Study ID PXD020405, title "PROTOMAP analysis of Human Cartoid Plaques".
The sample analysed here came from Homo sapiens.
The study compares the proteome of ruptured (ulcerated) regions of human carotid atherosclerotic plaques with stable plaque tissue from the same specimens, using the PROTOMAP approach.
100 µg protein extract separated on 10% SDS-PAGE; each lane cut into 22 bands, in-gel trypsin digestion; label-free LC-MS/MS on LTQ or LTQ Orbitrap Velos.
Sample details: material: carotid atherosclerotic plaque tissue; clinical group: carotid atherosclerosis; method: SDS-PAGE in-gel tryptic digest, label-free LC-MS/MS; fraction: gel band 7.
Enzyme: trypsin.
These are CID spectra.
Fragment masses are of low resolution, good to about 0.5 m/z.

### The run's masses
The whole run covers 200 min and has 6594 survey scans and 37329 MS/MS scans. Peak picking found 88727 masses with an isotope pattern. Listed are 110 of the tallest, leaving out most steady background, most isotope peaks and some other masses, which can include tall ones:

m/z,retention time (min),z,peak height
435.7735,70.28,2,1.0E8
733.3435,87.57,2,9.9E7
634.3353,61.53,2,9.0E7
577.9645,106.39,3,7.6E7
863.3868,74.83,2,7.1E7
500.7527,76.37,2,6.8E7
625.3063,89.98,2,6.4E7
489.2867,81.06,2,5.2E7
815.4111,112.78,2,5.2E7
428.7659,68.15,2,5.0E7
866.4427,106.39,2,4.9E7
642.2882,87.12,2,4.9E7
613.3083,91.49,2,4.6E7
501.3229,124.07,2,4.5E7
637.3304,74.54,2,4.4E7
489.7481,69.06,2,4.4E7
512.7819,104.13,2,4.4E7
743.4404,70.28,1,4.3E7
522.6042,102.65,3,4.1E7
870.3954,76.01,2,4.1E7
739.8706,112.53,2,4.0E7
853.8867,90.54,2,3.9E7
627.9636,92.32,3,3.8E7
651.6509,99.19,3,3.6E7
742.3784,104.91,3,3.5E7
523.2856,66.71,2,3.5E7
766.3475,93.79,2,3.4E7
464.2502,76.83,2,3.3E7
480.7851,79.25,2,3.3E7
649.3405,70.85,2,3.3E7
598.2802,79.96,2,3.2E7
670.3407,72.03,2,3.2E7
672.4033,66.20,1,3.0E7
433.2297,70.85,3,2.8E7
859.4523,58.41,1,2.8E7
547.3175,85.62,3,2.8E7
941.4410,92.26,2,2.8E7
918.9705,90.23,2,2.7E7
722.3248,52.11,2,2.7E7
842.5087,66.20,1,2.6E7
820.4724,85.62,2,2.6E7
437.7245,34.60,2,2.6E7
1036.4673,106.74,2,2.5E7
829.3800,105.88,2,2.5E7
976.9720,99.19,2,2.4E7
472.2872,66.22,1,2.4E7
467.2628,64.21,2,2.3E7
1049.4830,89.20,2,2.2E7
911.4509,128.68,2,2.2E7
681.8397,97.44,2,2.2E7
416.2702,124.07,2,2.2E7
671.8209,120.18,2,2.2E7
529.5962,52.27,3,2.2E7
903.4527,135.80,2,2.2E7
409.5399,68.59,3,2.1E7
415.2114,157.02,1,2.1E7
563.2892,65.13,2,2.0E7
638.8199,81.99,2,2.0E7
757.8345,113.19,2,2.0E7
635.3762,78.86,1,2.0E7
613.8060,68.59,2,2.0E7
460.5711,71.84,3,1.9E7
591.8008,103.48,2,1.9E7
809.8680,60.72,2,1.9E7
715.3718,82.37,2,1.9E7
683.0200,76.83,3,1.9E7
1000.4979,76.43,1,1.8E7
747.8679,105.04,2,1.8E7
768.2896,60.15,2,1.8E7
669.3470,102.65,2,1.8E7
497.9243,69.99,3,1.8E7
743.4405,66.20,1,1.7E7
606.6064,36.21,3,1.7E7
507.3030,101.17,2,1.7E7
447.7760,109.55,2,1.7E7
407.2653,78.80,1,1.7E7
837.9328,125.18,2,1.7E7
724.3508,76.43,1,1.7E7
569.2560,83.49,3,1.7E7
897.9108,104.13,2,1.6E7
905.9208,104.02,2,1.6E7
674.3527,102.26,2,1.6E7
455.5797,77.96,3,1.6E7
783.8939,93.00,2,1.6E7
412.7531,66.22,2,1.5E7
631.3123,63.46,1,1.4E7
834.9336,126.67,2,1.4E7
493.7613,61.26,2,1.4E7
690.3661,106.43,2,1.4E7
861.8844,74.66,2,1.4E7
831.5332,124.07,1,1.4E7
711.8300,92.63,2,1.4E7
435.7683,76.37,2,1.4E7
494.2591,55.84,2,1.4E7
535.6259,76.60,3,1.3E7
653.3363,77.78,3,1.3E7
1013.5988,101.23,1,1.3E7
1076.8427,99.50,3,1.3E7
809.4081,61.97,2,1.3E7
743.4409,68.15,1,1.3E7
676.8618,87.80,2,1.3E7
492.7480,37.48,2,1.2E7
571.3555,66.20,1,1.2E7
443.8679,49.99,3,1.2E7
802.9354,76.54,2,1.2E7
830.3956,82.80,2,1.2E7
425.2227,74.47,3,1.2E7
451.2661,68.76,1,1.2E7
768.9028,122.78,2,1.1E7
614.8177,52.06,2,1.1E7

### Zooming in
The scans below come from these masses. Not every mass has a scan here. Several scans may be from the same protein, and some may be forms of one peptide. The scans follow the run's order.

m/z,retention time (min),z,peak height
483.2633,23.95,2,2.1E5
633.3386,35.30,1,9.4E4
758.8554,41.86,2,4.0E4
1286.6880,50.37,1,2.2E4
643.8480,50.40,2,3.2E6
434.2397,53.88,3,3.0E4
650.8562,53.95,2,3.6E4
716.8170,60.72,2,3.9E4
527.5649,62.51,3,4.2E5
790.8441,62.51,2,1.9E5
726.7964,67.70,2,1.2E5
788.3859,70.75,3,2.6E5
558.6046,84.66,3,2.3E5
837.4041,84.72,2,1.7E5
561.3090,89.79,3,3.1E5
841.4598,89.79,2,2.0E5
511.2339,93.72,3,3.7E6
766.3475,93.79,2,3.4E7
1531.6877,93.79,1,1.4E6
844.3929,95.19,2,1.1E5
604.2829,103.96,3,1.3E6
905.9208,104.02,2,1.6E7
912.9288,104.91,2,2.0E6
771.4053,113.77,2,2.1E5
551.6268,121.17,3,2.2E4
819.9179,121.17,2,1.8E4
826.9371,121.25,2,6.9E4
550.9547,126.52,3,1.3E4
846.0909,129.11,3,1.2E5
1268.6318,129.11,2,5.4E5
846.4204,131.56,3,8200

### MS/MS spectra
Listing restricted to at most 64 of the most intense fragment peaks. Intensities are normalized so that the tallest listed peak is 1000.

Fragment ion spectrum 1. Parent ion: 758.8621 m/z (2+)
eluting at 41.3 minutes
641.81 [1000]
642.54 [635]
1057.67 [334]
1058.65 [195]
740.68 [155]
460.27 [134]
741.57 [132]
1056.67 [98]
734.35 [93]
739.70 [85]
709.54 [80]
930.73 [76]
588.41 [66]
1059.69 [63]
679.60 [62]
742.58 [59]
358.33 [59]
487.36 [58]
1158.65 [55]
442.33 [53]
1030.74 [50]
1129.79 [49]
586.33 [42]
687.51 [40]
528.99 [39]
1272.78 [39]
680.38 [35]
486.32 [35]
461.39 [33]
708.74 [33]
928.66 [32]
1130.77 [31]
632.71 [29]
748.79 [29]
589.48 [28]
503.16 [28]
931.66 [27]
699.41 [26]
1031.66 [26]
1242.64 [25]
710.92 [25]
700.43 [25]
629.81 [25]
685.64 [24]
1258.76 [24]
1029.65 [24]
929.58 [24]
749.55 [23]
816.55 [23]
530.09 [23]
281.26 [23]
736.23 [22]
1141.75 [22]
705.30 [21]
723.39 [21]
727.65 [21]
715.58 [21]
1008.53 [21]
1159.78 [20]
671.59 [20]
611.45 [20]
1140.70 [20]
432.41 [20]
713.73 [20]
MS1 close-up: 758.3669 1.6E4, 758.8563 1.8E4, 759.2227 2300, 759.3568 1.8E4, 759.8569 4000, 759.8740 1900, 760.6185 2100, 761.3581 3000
Leading candidate: SAVEAQNEVTENPK isolated at M+1 (prob. 0.85); alternatively SAVEAQN[Deamidated]EVTENPK (prob. 0.05)
Interpreted peaks for the first candidate: 1058.65 = y9 | 588.41 = y5 | 1059.69 = y9+i | 358.33 = y3 | 487.36 = y4 | 1158.65 = b11 | 1129.79 = y10 | 586.33 = b6 | 687.51 = y6 | 1272.78 = b12 | 928.66 = b9 | 1130.77 = y10+i | 589.48 = y5+i | 700.43 = b7 | 1258.76 = y11 | 1029.65 = b10 | 929.58 = b9+i | 816.55 = y7 | 1159.78 = b11+i | 1140.70 = b11-H2O

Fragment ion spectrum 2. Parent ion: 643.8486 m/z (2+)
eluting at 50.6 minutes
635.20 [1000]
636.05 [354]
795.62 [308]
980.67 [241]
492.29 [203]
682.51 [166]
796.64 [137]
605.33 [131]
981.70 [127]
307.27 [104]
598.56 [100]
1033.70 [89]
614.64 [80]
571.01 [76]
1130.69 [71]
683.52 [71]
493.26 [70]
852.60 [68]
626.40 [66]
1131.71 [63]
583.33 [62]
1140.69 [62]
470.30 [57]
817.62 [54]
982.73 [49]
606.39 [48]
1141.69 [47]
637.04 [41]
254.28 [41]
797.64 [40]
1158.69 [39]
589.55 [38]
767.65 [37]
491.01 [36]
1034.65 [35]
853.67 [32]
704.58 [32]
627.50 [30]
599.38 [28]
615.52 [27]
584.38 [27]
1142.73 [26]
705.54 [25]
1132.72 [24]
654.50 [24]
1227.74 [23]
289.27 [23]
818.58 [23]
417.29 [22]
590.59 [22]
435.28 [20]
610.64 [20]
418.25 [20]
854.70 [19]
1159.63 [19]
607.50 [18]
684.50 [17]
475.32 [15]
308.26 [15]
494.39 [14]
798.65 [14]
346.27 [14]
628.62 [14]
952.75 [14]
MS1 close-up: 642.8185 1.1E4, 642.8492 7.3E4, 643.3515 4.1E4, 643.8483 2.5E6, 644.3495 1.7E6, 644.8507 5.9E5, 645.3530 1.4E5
Leading candidate: RPSEIVIGQC[Carbamidomethyl]K (prob. 0.99)
Interpreted peaks: 635.20 = parent-H2O^2 | 795.62 = b7 | 980.67 = b9 | 492.29 = y4 | 682.51 = b6 | 796.64 = b7+i | 605.33 = y5 | 981.70 = b9+i | 307.27 = y2 | 1033.70 = y9 | 1130.69 = y10 | 683.52 = b6+i | 493.26 = y4+i | 852.60 = b8 | 1131.71 = y10+i | 583.33 = b5 | 1140.69 = b10 | 470.30 = b4 | 817.62 = y7 | 606.39 = y5+i | 1141.69 = b10+i | 254.28 = b2 | 767.65 = a7 | 1034.65 = y9+i | 853.67 = b8+i | 704.58 = y6 | 584.38 = b5+i | 654.50 = a6 | 289.27 = y2-H2O | 818.58 = y7+i | 417.29 = y3-H2O | 435.28 = y3 | 475.32 = y4-NH3

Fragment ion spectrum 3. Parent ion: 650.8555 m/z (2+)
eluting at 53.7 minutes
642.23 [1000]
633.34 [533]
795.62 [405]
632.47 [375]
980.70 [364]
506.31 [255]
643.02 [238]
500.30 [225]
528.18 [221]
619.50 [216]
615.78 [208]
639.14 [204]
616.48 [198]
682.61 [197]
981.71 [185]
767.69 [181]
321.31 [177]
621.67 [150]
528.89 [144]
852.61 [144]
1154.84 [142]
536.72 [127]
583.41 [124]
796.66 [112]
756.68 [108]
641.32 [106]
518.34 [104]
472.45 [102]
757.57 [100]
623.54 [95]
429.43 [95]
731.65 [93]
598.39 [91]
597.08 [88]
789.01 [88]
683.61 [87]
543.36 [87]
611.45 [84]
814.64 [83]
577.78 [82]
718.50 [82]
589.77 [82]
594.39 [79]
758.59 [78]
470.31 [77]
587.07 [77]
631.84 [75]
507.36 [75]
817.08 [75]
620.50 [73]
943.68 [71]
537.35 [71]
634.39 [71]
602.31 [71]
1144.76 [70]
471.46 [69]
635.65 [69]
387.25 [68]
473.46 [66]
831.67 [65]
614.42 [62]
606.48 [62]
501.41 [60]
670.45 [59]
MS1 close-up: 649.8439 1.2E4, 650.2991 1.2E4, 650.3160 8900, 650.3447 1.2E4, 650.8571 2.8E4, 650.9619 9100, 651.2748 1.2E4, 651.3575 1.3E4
Against scan 2, the neutral mass is about 14.01 Da heavier. Recurring here: scan 2's b4, b5, b6, b7, b8 and b9. Shifted by that mass: scan 2's b10 to 1154.84, y2 to 321.31, y4 to 506.31, y5 to 619.50, y6 to 718.50.
Leading candidate: RPSEIVIGQC[Propionamide]K (prob. 0.90)
Interpreted peaks: 642.23 = parent-H2O^2 | 795.62 = b7 | 980.70 = b9 | 506.31 = y4 | 619.50 = y5 | 682.61 = b6 | 981.71 = b9+i | 321.31 = y2 | 852.61 = b8 | 1154.84 = b10 | 583.41 = b5 | 796.66 = b7+i | 683.61 = b6+i | 718.50 = y6 | 470.31 = b4 | 507.36 = y4+i | 620.50 = y5+i | 943.68 = y8-NH3 | 1144.76 = y10 | 831.67 = y7

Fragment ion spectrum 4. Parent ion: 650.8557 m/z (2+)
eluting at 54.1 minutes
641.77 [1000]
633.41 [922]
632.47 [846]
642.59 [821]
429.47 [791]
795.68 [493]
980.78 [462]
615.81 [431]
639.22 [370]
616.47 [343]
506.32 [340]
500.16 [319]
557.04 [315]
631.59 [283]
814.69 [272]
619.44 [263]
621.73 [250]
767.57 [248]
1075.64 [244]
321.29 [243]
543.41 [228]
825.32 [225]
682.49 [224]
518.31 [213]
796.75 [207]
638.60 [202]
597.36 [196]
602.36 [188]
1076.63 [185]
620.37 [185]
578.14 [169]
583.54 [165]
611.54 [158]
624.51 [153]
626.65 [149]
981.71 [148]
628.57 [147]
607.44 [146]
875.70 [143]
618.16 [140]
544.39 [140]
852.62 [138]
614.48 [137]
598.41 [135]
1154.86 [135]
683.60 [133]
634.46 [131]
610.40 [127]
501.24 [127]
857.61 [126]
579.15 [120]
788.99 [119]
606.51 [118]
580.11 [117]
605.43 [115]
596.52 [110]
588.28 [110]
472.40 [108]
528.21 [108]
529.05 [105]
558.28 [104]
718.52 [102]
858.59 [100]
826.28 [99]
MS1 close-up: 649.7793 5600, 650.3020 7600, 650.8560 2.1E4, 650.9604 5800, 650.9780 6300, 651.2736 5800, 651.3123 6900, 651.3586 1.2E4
The same precursor as scan 3 and at about the same time. The peaks in common include scan 3's b6, b7, b8, b9, y2, y4, y5 and y6.
Leading candidate: RPSEIVIGQC[Propionamide]K (prob. 0.85)
Interpreted peaks: 641.77 = parent-H2O^2 | 795.68 = b7 | 980.78 = b9 | 506.32 = y4 | 619.44 = y5 | 321.29 = y2 | 682.49 = b6 | 796.75 = b7+i | 602.36 = y5-NH3 | 583.54 = b5 | 981.71 = b9+i | 852.62 = b8 | 718.52 = y6

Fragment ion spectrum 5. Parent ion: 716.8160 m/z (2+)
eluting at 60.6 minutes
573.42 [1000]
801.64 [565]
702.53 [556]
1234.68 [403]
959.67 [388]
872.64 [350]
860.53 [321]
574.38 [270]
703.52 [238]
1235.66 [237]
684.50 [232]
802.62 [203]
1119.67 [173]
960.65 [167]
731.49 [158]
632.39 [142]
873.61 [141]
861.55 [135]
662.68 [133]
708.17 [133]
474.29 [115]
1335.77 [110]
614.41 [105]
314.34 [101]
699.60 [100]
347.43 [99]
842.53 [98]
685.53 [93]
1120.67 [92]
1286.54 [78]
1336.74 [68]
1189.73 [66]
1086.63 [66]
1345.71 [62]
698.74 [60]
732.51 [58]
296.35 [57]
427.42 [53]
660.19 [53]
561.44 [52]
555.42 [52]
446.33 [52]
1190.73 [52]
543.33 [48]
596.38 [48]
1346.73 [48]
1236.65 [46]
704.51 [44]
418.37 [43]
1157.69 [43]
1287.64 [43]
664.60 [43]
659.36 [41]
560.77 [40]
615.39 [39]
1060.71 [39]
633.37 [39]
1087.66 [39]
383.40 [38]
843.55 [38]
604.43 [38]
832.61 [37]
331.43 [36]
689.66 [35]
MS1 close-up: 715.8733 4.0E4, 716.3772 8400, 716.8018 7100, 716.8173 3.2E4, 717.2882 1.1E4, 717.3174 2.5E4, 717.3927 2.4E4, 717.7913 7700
Leading candidate: PTDC[Carbamidomethyl]SAVEPEAEK (prob. 0.99)
Interpreted peaks: 573.42 = y5 | 801.64 = y7 | 702.53 = y6 | 1234.68 = y11 | 959.67 = y9 | 872.64 = y8 | 860.53 = b8 | 574.38 = y5+i | 703.52 = y6+i | 1235.66 = y11+i | 684.50 = y6-H2O | 802.62 = y7+i | 1119.67 = y10 | 960.65 = y9+i | 731.49 = b7 | 632.39 = b6 | 873.61 = y8+i | 861.55 = b8+i | 708.17 = parent-H2O^2 | 474.29 = b4 | 1335.77 = y12 | 614.41 = b6-H2O | 314.34 = b3 | 347.43 = y3 | 842.53 = b8-H2O | 685.53 = y6-H2O+i | 1120.67 = y10+i | 1336.74 = y12+i | 1086.63 = b10 | 732.51 = b7+i | 296.35 = b3-H2O | 561.44 = b5 | 555.42 = y5-H2O | 446.33 = a4 | 543.33 = b5-H2O | 1157.69 = b11 | 633.37 = b6+i | 1087.66 = b10+i | 843.55 = b8-H2O+i | 604.43 = a6 | 832.61 = a8

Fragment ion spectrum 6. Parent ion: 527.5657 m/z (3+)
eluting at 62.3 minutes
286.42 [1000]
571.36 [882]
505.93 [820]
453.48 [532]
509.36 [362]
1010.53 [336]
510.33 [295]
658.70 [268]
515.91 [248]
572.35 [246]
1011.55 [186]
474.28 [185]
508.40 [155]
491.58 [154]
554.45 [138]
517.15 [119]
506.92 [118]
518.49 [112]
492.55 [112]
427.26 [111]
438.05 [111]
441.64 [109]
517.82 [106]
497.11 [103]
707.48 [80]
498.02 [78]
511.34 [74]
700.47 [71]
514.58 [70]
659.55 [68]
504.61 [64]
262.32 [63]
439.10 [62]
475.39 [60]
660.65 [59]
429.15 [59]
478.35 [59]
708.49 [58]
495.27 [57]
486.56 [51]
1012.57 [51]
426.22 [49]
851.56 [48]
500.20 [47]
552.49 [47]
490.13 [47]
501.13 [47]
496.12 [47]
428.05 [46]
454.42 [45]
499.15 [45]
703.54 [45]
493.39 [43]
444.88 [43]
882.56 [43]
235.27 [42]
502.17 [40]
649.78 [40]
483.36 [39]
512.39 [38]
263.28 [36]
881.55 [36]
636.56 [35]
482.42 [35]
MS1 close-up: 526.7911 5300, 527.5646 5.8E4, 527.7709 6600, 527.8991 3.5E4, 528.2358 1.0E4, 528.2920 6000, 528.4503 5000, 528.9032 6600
Leading candidate: KYWNDC[Propionamide]EPPDSR (prob. 0.90)
Interpreted peaks: 286.42 = y5^2 | 571.36 = y5 | 505.93 = b7^2 | 1010.53 = b7 | 572.35 = y5+i | 1011.55 = b7+i | 474.28 = y4 | 554.45 = b8^2 | 438.05 = y7^2 | 441.64 = b6^2 | 707.48 = b5 | 700.47 = y6 | 262.32 = y2 | 475.39 = y4+i | 478.35 = b3 | 495.27 = y8^2 | 552.49 = y9^2 | 881.55 = b6

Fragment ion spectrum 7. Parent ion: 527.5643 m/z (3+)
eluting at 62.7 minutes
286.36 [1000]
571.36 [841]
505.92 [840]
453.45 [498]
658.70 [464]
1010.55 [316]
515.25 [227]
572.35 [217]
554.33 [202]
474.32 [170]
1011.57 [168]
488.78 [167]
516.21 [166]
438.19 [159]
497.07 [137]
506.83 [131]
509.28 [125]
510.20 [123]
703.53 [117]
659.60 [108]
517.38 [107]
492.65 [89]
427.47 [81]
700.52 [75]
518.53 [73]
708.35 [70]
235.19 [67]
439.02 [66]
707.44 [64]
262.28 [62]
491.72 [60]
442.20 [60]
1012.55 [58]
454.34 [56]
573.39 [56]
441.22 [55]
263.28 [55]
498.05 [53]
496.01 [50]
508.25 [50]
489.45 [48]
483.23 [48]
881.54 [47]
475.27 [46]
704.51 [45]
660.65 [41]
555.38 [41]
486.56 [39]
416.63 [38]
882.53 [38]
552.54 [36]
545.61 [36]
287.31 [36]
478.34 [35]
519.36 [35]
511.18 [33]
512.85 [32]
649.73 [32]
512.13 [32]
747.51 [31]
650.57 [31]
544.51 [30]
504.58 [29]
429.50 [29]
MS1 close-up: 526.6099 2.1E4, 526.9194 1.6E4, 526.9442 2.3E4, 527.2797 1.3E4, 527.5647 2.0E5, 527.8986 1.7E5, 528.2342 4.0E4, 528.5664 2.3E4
Same precursor as scan 6 and at about the same time. Recurring here: scan 6's b7^2, y2, y4, y5, y5^2, y6, y7^2 and y9^2.
Leading candidate: KYWNDC[Propionamide]EPPDSR (prob. 0.90)
Interpreted peaks: 286.36 = y5^2 | 571.36 = y5 | 505.92 = b7^2 | 1010.55 = b7 | 572.35 = y5+i | 554.33 = b8^2 or y5-NH3 | 474.32 = y4 | 1011.57 = b7+i | 438.19 = y7^2 | 497.07 = b7-H2O^2 | 700.52 = y6 | 707.44 = b5 | 262.28 = y2 | 881.54 = b6 | 475.27 = y4+i | 552.54 = y9^2 | 478.34 = b3

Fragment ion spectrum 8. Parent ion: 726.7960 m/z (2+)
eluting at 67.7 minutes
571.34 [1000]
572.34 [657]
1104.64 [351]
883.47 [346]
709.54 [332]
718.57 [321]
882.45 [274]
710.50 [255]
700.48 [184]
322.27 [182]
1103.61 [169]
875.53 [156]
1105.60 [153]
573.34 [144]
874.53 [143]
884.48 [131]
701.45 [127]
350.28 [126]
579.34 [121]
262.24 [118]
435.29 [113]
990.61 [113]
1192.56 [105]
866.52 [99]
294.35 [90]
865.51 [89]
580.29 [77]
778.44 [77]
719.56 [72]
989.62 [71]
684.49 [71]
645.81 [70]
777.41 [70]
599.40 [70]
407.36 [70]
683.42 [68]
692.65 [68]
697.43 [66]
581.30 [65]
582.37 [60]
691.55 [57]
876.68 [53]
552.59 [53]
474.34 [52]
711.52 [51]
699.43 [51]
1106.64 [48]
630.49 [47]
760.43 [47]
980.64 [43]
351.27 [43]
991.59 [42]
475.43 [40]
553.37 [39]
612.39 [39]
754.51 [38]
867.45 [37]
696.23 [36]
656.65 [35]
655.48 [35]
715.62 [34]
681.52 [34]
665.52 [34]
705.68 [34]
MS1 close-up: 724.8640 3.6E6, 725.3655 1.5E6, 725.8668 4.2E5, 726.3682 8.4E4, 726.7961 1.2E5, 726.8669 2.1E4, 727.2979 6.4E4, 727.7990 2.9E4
Compared with scan 7, the neutral mass is about 128.09 Da lighter. The peaks in common include scan 7's y2, y4, y5 and y6. Moved by the same mass: that scan's b3 to 350.28 (b2 here), b5 to 579.34 (b4 here), b7 to 882.45 (b6 here).
Leading candidate: YWNDC[Propionamide]EPPDSR (prob. 0.90)
Interpreted peaks: 571.34 = y5 | 882.45 = b6 | 700.48 = y6 | 322.27 = a2 | 1103.61 = y9 | 874.53 = y7 | 350.28 = b2 | 579.34 = b4 | 262.24 = y2 | 989.62 = y8 | 683.42 = y6-NH3 | 474.34 = y4 | 351.27 = b2+i

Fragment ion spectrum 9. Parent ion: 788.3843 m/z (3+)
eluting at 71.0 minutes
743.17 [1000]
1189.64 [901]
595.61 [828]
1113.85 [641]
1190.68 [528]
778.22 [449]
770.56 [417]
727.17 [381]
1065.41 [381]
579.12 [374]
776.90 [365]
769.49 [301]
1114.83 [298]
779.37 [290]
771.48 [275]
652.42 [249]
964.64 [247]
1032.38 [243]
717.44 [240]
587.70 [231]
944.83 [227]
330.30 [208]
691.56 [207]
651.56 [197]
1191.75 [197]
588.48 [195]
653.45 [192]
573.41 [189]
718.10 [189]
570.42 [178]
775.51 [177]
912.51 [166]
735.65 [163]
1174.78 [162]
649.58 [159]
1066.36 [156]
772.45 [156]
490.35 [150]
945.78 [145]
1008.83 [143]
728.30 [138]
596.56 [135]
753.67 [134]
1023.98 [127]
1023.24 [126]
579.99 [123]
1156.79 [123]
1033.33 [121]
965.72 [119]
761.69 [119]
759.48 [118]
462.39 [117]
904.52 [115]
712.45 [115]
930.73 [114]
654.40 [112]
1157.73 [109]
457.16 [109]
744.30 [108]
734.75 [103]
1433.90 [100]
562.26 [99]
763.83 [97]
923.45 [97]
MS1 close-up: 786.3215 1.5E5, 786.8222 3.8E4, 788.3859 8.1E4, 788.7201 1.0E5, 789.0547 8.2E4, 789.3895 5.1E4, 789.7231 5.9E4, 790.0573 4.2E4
Leading candidate: HPLKPDNQPFPQSVSESC[Propionamide]PGK (prob. 0.70)
Interpreted peaks: 743.17 = y20^3 | 1189.64 = y11 | 595.61 = y11^2 | 1113.85 = y20^2 | 1190.68 = y11+i | 778.22 = y7 | 1065.41 = y19^2 | 579.12 = b10-H2O^2 | 779.37 = y7+i | 964.64 = y9 | 1032.38 = b18^2 | 717.44 = y13^2 | 944.83 = y17^2 | 330.30 = b3-H2O | 691.56 = y6 or b12-H2O^2 | 573.41 = b5 | 912.51 = b8-H2O | 1174.78 = b10 | 1008.83 = y18^2 | 1023.24 = b18-H2O^2 | 965.72 = y9+i | 930.73 = b8 | 1433.90 = y13 | 562.26 = y5

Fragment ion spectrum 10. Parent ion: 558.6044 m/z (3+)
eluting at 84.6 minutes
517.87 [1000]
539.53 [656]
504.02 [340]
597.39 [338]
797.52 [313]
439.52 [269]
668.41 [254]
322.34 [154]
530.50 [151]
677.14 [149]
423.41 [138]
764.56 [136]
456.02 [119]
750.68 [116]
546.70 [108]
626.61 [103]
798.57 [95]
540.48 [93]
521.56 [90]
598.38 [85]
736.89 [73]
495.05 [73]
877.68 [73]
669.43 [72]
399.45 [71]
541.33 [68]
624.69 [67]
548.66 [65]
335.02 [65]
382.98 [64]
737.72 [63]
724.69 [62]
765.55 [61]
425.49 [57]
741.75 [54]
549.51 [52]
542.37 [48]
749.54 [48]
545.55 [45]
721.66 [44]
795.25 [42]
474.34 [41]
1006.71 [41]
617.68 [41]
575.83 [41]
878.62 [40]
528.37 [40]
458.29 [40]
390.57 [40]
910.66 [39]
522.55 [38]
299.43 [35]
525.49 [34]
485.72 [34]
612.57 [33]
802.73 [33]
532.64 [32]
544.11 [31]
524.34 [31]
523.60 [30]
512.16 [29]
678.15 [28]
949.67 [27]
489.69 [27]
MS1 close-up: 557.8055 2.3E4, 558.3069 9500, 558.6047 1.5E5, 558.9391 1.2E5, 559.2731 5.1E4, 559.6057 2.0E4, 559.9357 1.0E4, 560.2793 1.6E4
Leading candidate: KC[Carbamidomethyl]STSSLLEAC[Propionamide]TFR (prob. 0.90)
Interpreted peaks: 539.53 = b10^2 | 504.02 = b9^2 | 597.39 = y4 | 797.52 = y6 | 439.52 = b8^2 | 668.41 = y5 | 322.34 = y2 | 530.50 = b10-H2O^2 | 677.14 = b12^2 | 423.41 = y3 | 764.56 = b7 or y13-H2O^2 | 456.02 = y7^2 | 750.68 = b13^2 | 626.61 = b11^2 | 798.57 = y6+i | 598.38 = y4+i | 877.68 = b8 | 669.43 = y5+i | 382.98 = b7^2 | 878.62 = b8+i | 910.66 = y7

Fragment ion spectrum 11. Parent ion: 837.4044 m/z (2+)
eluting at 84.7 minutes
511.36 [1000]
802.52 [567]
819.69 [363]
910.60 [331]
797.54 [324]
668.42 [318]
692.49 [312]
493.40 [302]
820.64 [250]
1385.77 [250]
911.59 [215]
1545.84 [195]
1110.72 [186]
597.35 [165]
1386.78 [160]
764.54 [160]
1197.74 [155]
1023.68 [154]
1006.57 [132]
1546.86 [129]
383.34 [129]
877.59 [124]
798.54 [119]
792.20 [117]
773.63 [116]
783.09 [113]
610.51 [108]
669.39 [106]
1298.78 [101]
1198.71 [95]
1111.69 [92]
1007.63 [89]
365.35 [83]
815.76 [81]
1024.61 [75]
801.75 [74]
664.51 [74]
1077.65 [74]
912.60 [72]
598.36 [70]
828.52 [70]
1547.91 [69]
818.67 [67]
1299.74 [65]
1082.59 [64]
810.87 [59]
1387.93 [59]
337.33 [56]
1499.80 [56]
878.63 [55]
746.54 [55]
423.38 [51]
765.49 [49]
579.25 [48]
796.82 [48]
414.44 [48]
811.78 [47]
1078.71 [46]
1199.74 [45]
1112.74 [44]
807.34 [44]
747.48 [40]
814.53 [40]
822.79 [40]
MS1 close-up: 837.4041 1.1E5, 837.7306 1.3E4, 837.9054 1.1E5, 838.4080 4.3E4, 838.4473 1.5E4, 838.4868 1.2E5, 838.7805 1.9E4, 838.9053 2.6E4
The same neutral mass as scan 10, at another charge and at about the same time. The peaks in common include that scan's b8, y3, y4, y5, y6 and y7.
Leading candidate: KC[Carbamidomethyl]STSSLLEAC[Propionamide]TFR (prob. 0.75)
Interpreted peaks: 910.60 = y7 | 797.54 = y6 | 668.42 = y5 | 1385.77 = y12 | 911.59 = y7+i | 1545.84 = y13 | 1110.72 = y9 | 597.35 = y4 | 1386.78 = y12+i | 764.54 = b7 | 1197.74 = y10 | 1023.68 = y8 | 1006.57 = b9 | 1546.86 = y13+i | 877.59 = b8 | 798.54 = y6+i | 773.63 = y13^2 | 669.39 = y5+i | 1298.78 = y11 | 1198.71 = y10+i | 1111.69 = y9+i | 1007.63 = b9+i | 1024.61 = y8+i | 1077.65 = b10 | 598.36 = y4+i | 828.52 = parent-H2O^2 | 1299.74 = y11+i | 1499.80 = b13 | 878.63 = b8+i | 746.54 = b7-H2O | 423.38 = y3 | 765.49 = b7+i | 1078.71 = b10+i

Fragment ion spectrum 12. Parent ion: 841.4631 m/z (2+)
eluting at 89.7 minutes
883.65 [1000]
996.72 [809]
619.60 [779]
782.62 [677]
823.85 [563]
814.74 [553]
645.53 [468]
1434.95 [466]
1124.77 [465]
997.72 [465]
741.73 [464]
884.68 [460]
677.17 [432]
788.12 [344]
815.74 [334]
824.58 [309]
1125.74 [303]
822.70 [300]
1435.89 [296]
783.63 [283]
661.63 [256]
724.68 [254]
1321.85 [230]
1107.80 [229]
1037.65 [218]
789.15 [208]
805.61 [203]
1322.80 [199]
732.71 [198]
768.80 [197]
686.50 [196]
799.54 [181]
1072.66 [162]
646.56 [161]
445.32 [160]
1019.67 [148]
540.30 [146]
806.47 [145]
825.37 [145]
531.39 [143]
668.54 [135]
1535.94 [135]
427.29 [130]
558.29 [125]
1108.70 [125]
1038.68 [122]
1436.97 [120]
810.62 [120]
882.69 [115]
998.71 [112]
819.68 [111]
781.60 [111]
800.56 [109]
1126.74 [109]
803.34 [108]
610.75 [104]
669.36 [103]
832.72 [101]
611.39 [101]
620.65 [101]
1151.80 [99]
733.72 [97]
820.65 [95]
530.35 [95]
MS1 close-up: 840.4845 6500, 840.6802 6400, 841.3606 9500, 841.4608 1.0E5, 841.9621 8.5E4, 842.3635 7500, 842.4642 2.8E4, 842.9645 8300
Leading candidate: SLEDLQLTHNK[Acetyl]ITK (prob. 0.90)
Interpreted peaks: 883.65 = y7 | 996.72 = y8 | 619.60 = y10^2 | 782.62 = y6 | 645.53 = y5 | 1434.95 = b12 | 1124.77 = y9 | 997.72 = y8+i | 741.73 = y12^2 | 884.68 = y7+i | 677.17 = y11^2 | 1125.74 = y9+i | 1435.89 = b12+i | 783.63 = y6+i | 661.63 = b11^2 | 1321.85 = b11 | 1037.65 = b9 | 1322.80 = b11+i | 686.50 = b6 | 799.54 = b7 | 646.56 = y5+i | 445.32 = b4 | 1019.67 = b9-H2O | 540.30 = b5-H2O | 531.39 = y4 | 1535.94 = b13 | 427.29 = b4-H2O | 558.29 = b5 | 1038.68 = b9+i | 882.69 = b8-H2O | 781.60 = b7-H2O | 800.56 = b7+i | 832.72 = parent-H2O^2 | 1151.80 = b10 | 530.35 = a5

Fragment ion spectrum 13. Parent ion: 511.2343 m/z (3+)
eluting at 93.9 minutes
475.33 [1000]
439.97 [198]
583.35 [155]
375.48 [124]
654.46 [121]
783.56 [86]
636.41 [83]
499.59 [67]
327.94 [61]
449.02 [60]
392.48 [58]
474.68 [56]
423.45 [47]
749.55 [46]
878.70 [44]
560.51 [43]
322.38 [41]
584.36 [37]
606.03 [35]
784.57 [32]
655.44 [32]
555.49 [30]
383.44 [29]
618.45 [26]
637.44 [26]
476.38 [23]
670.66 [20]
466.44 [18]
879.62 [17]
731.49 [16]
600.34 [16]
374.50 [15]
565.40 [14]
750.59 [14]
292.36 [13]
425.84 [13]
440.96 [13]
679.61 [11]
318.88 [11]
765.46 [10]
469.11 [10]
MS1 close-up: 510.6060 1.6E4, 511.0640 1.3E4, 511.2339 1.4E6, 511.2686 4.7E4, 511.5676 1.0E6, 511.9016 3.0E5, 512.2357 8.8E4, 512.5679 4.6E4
Compared with scan 10, this peptide measures about 142.11 Da lighter. Shared peaks include that scan's y2 and y3. Moved by the same mass, divided by the ion's charge: scan 10's b11^2 to 555.49 (b10^2 here), b12^2 to 606.03 (b11^2 here).
Leading candidate: C[Carbamidomethyl]STSSLLEAC[Carbamidomethyl]TFR (prob. 0.99)
Interpreted peaks: 475.33 = b9^2 | 439.97 = b8^2 or y7-H2O^2 | 583.35 = y4 | 375.48 = b7^2 | 654.46 = y5 | 783.56 = y6 | 636.41 = b6 | 327.94 = y5^2 | 449.02 = y7^2 | 392.48 = y6^2 | 423.45 = y3 | 749.55 = b7 | 322.38 = y2 | 584.36 = y4+i | 606.03 = b11^2 | 784.57 = y6+i | 655.44 = y5+i | 555.49 = b10^2 | 383.44 = y6-H2O^2 | 618.45 = b6-H2O | 750.59 = b7+i

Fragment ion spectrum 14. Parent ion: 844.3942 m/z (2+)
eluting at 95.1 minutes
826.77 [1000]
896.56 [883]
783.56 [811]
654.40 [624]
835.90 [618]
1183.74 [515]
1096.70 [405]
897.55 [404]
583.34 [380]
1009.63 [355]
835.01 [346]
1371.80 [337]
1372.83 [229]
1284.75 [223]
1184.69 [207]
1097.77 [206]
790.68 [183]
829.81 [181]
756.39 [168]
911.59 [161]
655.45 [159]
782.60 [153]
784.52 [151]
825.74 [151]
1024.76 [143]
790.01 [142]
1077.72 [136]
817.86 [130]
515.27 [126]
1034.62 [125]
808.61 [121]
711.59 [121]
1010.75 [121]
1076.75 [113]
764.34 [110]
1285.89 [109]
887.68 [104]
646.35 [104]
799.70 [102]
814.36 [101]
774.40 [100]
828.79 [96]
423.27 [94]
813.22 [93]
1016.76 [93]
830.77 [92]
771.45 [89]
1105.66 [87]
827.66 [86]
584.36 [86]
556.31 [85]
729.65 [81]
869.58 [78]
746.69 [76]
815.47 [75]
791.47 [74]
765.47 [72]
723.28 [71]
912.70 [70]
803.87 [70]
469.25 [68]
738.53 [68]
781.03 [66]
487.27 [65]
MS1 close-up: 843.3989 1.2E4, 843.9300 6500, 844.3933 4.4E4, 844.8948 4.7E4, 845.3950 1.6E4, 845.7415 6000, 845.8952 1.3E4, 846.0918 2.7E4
Compared with scan 13, the neutral mass is about 156.09 Da heavier. Recurring here: scan 13's y3, y4, y5 and y6.
Leading candidate: [Formyl]-KC[Carbamidomethyl]STSSLLEAC[Carbamidomethyl]TFR (prob. 0.70); alternatively K[Formyl]C[Carbamidomethyl]STSSLLEAC[Carbamidomethyl]TFR (prob. 0.20)
Too few site-determining ions to place the modification firmly.
Interpreted peaks for the first candidate: 896.56 = y7 | 783.56 = y6 | 654.40 = y5 | 1183.74 = y10 | 1096.70 = y9 | 897.55 = y7+i | 583.34 = y4 | 1009.63 = y8 | 835.01 = parent-H2O^2 | 1371.80 = y12 | 1372.83 = y12+i | 1284.75 = y11 | 1184.69 = y10+i | 1097.77 = y9+i | 655.45 = y5+i | 784.52 = y6+i | 1034.62 = b9 | 1010.75 = y8+i | 1285.89 = y11+i | 774.40 = b7-H2O | 423.27 = y3 | 1105.66 = b10 | 584.36 = y4+i | 487.27 = b4-H2O

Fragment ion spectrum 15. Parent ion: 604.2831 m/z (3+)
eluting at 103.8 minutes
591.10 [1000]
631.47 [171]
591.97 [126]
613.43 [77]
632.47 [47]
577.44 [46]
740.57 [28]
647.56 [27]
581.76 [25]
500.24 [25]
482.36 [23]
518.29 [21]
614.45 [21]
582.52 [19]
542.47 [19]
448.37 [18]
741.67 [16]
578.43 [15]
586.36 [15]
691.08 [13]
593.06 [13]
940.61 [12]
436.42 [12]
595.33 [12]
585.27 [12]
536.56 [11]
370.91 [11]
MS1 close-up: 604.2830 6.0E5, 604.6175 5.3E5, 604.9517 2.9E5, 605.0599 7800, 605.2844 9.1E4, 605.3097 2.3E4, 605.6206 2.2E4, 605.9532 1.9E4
Leading candidate: ISETSLPPDMYEC[Carbamidomethyl]LR (prob. 0.99)
Interpreted peaks: 591.10 = y9^2 | 631.47 = b6 | 613.43 = b6-H2O | 632.47 = b6+i | 577.44 = y4 | 740.57 = y5 | 647.56 = y10^2 | 518.29 = b5 | 614.45 = b6-H2O+i | 741.67 = y5+i | 578.43 = y4+i | 940.61 = b9

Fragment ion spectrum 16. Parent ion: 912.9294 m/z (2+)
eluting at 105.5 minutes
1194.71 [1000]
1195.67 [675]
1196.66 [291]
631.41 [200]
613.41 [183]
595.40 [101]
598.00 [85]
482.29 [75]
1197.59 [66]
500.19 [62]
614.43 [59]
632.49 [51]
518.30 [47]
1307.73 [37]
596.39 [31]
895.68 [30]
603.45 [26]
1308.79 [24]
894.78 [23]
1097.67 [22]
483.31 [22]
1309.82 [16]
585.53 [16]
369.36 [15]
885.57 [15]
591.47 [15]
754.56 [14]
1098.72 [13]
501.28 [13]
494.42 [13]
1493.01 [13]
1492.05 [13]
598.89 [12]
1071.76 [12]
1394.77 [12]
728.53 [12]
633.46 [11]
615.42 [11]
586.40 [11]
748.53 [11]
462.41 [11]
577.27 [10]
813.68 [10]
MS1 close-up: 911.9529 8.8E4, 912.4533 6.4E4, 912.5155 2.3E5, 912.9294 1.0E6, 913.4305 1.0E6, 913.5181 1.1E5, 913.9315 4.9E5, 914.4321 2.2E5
Compared with scan 15, this peptide measures about 14.02 Da heavier. Shared peaks include scan 15's b5 and b6. Moved by the same mass, divided by the ion's charge: scan 15's y9^2 to 598.00.
Leading candidate: ISETSLPPDMYEC[Propionamide]LR (prob. 0.70)
Interpreted peaks: 1194.71 = y9 | 1195.67 = y9+i | 631.41 = b6 | 613.41 = b6-H2O | 598.00 = y9^2 | 500.19 = b5-H2O | 614.43 = b6-H2O+i | 632.49 = b6+i | 518.30 = b5 | 1307.73 = y10 | 603.45 = a6 | 1308.79 = y10+i | 1097.67 = y8 | 885.57 = y6 | 1098.72 = y8+i | 501.28 = b5-H2O+i | 728.53 = b7 | 462.41 = y3

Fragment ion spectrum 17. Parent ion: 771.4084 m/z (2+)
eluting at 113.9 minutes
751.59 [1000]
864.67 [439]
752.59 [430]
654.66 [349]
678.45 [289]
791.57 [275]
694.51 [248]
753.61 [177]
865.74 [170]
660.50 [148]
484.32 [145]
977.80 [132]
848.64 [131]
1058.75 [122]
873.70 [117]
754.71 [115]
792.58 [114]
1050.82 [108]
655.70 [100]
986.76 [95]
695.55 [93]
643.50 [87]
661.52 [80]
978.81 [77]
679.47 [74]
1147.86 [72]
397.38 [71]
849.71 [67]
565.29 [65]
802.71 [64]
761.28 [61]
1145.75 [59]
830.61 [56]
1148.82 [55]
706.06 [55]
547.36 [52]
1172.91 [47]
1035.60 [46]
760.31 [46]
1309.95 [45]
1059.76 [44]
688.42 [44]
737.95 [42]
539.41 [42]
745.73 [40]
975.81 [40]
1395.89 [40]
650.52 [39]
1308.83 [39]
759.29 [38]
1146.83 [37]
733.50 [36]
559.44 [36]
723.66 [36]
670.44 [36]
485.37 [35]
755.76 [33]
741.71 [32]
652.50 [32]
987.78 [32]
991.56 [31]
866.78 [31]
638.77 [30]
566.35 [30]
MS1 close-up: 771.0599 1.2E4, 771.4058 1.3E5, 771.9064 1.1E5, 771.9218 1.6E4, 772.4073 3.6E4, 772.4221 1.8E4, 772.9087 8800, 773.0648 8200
Leading candidate: SFC[Carbamidomethyl]K[Acetyl]ILGPLSYSK (prob. 0.90)
Interpreted peaks: 751.59 = y7 | 864.67 = y8 | 752.59 = y7+i | 654.66 = y11^2 | 678.45 = b5 | 791.57 = b6 | 694.51 = y6 | 865.74 = y8+i | 660.50 = b5-H2O | 484.32 = y4 | 977.80 = y9 | 848.64 = b7 | 1058.75 = b9 | 792.58 = b6+i | 695.55 = y6+i | 978.81 = y9+i | 679.47 = b5+i | 1147.86 = y10 | 397.38 = y3 | 849.71 = b7+i | 1145.75 = b10 | 830.61 = b7-H2O | 1148.82 = y10+i | 547.36 = b4-H2O | 1059.76 = b9+i | 1395.89 = b12 | 650.52 = a5 | 1308.83 = b11 | 1146.83 = b10+i | 733.50 = y7-H2O | 485.37 = y4+i

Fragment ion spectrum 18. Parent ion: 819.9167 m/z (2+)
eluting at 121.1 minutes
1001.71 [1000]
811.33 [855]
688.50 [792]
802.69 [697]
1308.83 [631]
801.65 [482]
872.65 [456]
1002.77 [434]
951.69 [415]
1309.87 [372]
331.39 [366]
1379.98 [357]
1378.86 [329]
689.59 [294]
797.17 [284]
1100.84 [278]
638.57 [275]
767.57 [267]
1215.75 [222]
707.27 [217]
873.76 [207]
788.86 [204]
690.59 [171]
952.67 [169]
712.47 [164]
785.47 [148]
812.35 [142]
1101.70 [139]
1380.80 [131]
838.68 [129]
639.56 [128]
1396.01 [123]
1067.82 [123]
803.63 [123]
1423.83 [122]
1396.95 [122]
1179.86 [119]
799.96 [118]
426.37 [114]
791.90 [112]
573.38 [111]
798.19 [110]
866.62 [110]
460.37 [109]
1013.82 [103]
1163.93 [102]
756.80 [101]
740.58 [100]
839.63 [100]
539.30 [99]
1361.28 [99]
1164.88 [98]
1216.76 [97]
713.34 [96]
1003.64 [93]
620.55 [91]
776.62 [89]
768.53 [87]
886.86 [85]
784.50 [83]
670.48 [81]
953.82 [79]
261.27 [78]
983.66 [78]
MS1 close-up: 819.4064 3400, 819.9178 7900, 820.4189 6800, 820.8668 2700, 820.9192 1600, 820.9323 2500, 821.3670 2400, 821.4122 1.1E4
Leading candidate: LFYDVEALDLESPK (prob. 0.99)
Interpreted peaks: 1001.71 = y9 | 811.33 = parent-H2O^2 | 688.50 = y6 | 1308.83 = b11 | 801.65 = y7 | 872.65 = y8 | 1002.77 = y9+i | 951.69 = b8 | 1309.87 = b11+i | 331.39 = y3 | 1379.98 = y12+i | 1378.86 = y12 | 689.59 = y6+i | 1100.84 = y10 | 638.57 = b5 | 767.57 = b6 | 1215.75 = y11 | 873.76 = y8+i | 952.67 = b8+i | 1101.70 = y10+i | 838.68 = b7 | 639.56 = b5+i | 1179.86 = b10 | 573.38 = y5 | 460.37 = y4 | 539.30 = b4 | 1216.76 = y11+i | 620.55 = b5-H2O | 768.53 = b6+i | 670.48 = y6-H2O | 261.27 = b2 | 983.66 = y9-H2O

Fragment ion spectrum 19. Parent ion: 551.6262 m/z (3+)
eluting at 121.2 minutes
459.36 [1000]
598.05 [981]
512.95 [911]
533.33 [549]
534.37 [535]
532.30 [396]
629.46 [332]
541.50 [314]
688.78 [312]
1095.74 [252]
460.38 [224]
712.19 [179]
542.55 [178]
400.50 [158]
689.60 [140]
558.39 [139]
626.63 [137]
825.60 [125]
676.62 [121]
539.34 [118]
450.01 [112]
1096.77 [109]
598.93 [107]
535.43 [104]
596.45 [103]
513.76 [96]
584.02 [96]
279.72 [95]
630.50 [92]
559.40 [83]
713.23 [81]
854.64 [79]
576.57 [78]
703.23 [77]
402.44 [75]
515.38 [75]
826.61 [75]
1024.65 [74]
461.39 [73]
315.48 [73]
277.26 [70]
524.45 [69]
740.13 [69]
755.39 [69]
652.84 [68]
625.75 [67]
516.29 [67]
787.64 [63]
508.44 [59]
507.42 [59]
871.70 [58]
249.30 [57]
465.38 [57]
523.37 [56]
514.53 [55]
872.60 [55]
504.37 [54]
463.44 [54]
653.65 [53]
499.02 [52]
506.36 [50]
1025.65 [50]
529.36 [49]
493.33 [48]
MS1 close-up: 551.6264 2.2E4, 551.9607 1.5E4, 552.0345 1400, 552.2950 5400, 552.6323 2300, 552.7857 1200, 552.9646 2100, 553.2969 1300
Leading candidate: YLGEEYVK[Acetyl]AVGNLR (prob. 0.90)
Interpreted peaks: 459.36 = y4 | 598.05 = b10^2 | 512.95 = b8^2 | 629.46 = y6 | 688.78 = y12^2 | 1095.74 = b9 | 460.38 = y4+i | 400.50 = y7^2 | 558.39 = y5 | 626.63 = b11^2 | 539.34 = b9-H2O^2 | 450.01 = y8^2 | 1096.77 = b9+i | 279.72 = y5^2 | 630.50 = y6+i | 854.64 = b7 | 402.44 = y3 | 1024.65 = b8 | 277.26 = b2 | 740.13 = b13^2 | 755.39 = b6 | 249.30 = a2 | 463.44 = b4 | 1025.65 = b8+i

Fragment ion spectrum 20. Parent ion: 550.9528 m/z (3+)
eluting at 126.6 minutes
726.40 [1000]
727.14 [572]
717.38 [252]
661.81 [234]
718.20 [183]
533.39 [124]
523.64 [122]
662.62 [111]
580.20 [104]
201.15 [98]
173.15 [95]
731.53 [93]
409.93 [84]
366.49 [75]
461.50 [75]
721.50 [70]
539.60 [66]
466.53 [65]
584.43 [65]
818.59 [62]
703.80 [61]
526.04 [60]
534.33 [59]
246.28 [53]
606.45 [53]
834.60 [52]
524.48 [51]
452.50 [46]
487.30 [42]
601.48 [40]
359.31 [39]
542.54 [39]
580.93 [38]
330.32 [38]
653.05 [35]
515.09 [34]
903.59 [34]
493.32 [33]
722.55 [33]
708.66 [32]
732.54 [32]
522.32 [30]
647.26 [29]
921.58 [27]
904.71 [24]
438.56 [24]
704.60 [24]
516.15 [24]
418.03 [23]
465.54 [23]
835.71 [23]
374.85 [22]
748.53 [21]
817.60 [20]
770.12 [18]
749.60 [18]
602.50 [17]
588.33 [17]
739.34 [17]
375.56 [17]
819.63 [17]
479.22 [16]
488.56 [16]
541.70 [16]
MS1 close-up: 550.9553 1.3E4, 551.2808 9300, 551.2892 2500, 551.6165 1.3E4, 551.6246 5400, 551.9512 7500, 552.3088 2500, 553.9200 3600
Leading candidate: SLEYLDLS[Dehydrated]FNQIAR (prob. 0.85)
Interpreted peaks: 661.81 = y11^2 | 523.64 = y9^2 | 580.20 = y10^2 | 201.15 = b2 | 173.15 = a2 | 731.53 = y6-NH3 | 721.50 = b6 | 584.43 = y5-NH3 | 246.28 = y2 | 606.45 = b5 | 834.60 = b7 | 487.30 = y4 | 601.48 = y5 | 359.31 = y3 | 330.32 = b3 | 903.59 = b8 | 493.32 = b4 | 722.55 = b6+i | 732.54 = y6-NH3+i | 904.71 = b8+i | 835.71 = b7+i | 748.53 = y6 | 817.60 = y7 | 602.50 = y5+i

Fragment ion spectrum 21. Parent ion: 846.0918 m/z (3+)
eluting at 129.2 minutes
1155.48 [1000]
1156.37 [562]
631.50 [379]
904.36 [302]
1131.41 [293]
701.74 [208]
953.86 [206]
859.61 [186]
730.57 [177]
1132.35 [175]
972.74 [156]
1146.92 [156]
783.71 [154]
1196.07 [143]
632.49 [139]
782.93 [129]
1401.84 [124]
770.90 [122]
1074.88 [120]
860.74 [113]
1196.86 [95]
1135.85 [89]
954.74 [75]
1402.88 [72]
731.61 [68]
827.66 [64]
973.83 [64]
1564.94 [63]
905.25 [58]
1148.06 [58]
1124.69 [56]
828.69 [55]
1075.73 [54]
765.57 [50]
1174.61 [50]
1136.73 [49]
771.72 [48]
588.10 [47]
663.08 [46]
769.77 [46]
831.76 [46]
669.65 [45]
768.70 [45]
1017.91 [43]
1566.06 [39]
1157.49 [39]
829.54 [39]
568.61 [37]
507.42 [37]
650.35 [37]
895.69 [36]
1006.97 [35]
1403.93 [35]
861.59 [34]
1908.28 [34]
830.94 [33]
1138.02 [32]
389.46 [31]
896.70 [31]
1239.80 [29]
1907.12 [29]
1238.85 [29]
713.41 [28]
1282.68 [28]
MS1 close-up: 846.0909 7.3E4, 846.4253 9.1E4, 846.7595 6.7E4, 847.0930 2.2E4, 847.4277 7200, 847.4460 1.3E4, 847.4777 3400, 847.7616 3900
Leading candidate: NIPTVNENLENYYLEVNQLEK (prob. 0.99)
Interpreted peaks: 1155.48 = y19^2 | 631.50 = y5 | 904.36 = b15^2 | 1131.41 = b19^2 | 701.74 = b12^2 | 953.86 = b16^2 | 859.61 = y7 | 730.57 = y6 | 972.74 = y8 | 1146.92 = y19-NH3^2 | 1196.07 = b20^2 | 632.49 = y5+i | 782.93 = b13^2 | 1401.84 = b12 | 1074.88 = b18^2 | 860.74 = y7+i | 1135.85 = y9 | 1402.88 = b12+i | 731.61 = y6+i | 973.83 = y8+i | 1564.94 = b13 | 1124.69 = b10 | 1136.73 = y9+i | 1566.06 = b13+i | 568.61 = y9^2 | 507.42 = b5-H2O | 389.46 = y3 | 1238.85 = b11

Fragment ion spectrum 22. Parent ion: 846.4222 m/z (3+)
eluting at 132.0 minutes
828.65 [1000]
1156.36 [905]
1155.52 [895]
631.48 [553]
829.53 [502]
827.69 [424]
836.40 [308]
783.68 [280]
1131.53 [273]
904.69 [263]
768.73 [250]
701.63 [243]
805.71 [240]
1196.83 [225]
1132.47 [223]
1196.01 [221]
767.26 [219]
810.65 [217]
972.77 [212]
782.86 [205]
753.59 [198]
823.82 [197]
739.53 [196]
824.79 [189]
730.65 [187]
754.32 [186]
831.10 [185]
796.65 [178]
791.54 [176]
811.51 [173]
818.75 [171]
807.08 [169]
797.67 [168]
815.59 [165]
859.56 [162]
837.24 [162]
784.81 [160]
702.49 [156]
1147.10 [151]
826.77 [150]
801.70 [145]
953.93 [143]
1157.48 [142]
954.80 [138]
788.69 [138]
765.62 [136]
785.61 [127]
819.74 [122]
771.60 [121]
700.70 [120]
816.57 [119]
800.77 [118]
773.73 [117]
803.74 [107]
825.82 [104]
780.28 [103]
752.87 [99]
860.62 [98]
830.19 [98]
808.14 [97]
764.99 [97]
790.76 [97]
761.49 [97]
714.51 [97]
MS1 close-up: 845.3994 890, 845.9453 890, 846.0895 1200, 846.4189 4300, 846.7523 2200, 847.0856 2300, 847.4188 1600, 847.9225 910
Leading candidate: NIPTVNENLEN[Deamidated]YYLEVNQLEK (prob. 0.30); alternatively NIPTVNEN[Deamidated]LENYYLEVNQLEK (prob. 0.25); alternatively NIPTVN[Deamidated]ENLENYYLEVNQLEK (prob. 0.15)
Too few site-determining ions to place the modification firmly.
Interpreted peaks for the first candidate: 828.65 = y13^2 | 1155.52 = y19^2 | 631.48 = y5 | 783.68 = b13^2 | 904.69 = b15^2 | 972.77 = y8 | 730.65 = y6 | 859.56 = y7 | 860.62 = y7+i

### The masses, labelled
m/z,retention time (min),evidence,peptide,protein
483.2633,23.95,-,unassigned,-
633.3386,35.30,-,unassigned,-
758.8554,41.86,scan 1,SAVEAQNEVTENPK isolated at M+1 (modification uncertain),LRRFIP1
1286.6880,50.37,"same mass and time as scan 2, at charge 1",RPSEIVIGQC[Carbamidomethyl]K,HRG
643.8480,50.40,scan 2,RPSEIVIGQC[Carbamidomethyl]K,HRG
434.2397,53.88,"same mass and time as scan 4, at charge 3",RPSEIVIGQC[Propionamide]K,HRG
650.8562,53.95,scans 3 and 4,RPSEIVIGQC[Propionamide]K,HRG
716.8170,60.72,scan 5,PTDC[Carbamidomethyl]SAVEPEAEK,HRG
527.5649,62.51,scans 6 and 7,KYWNDC[Propionamide]EPPDSR,HRG
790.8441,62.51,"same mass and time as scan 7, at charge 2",KYWNDC[Propionamide]EPPDSR,HRG
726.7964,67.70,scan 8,YWNDC[Propionamide]EPPDSR,HRG
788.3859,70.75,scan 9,HPLKPDNQPFPQSVSESC[Propionamide]PGK (uncertain),"HRG, if the peptide is right"
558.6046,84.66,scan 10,KC[Carbamidomethyl]STSSLLEAC[Propionamide]TFR,TF
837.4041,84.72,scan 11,KC[Carbamidomethyl]STSSLLEAC[Propionamide]TFR (uncertain),"TF, if the peptide is right"
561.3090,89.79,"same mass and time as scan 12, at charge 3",SLEDLQLTHNK[Acetyl]ITK,LUM
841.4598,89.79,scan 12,SLEDLQLTHNK[Acetyl]ITK,LUM
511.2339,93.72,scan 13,C[Carbamidomethyl]STSSLLEAC[Carbamidomethyl]TFR,TF
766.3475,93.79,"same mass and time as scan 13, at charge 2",C[Carbamidomethyl]STSSLLEAC[Carbamidomethyl]TFR,TF
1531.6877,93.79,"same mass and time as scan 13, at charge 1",C[Carbamidomethyl]STSSLLEAC[Carbamidomethyl]TFR,TF
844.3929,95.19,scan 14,[Formyl]-KC[Carbamidomethyl]STSSLLEAC[Carbamidomethyl]TFR (site uncertain),TF
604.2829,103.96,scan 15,ISETSLPPDMYEC[Carbamidomethyl]LR,LUM
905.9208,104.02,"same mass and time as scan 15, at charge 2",ISETSLPPDMYEC[Carbamidomethyl]LR,LUM
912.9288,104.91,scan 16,ISETSLPPDMYEC[Propionamide]LR (uncertain),"LUM, if the peptide is right"
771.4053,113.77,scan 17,SFC[Carbamidomethyl]K[Acetyl]ILGPLSYSK,LUM
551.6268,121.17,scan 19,YLGEEYVK[Acetyl]AVGNLR,TF
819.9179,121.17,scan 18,LFYDVEALDLESPK,HRG
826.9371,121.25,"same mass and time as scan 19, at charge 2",YLGEEYVK[Acetyl]AVGNLR,TF
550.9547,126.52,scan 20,SLEYLDLS[Dehydrated]FNQIAR,LUM
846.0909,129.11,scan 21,NIPTVNENLENYYLEVNQLEK,LUM
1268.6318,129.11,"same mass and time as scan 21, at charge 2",NIPTVNENLENYYLEVNQLEK,LUM
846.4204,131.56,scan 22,NIPTVNENLEN[Deamidated]YYLEVNQLEK (only a guess),"LUM, if the peptide is right"

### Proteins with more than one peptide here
- Scans 2, 3, 4, 5, 6, 7, 8 and 18: 5 peptides of Histidine-rich glycoprotein (HRG, P04196). These scans cover residues 21-33, 84-106 and 222-235 of its 525 residues. Scan 9 may belong here too.
- Scans 10, 13, 14 and 19: 3 peptides of Serotransferrin (TF, P02787). These scans cover residues 669-696 of its 698 residues. Scan 11 may belong here too.
- Scans 12, 15, 17, 20 and 21: 5 peptides of Lumican (LUM, P51884). These scans cover residues 138-151, 185-198, 268-288, 293-305 and 316-330 of its 338 residues. Scans 16 and 22 may belong here too.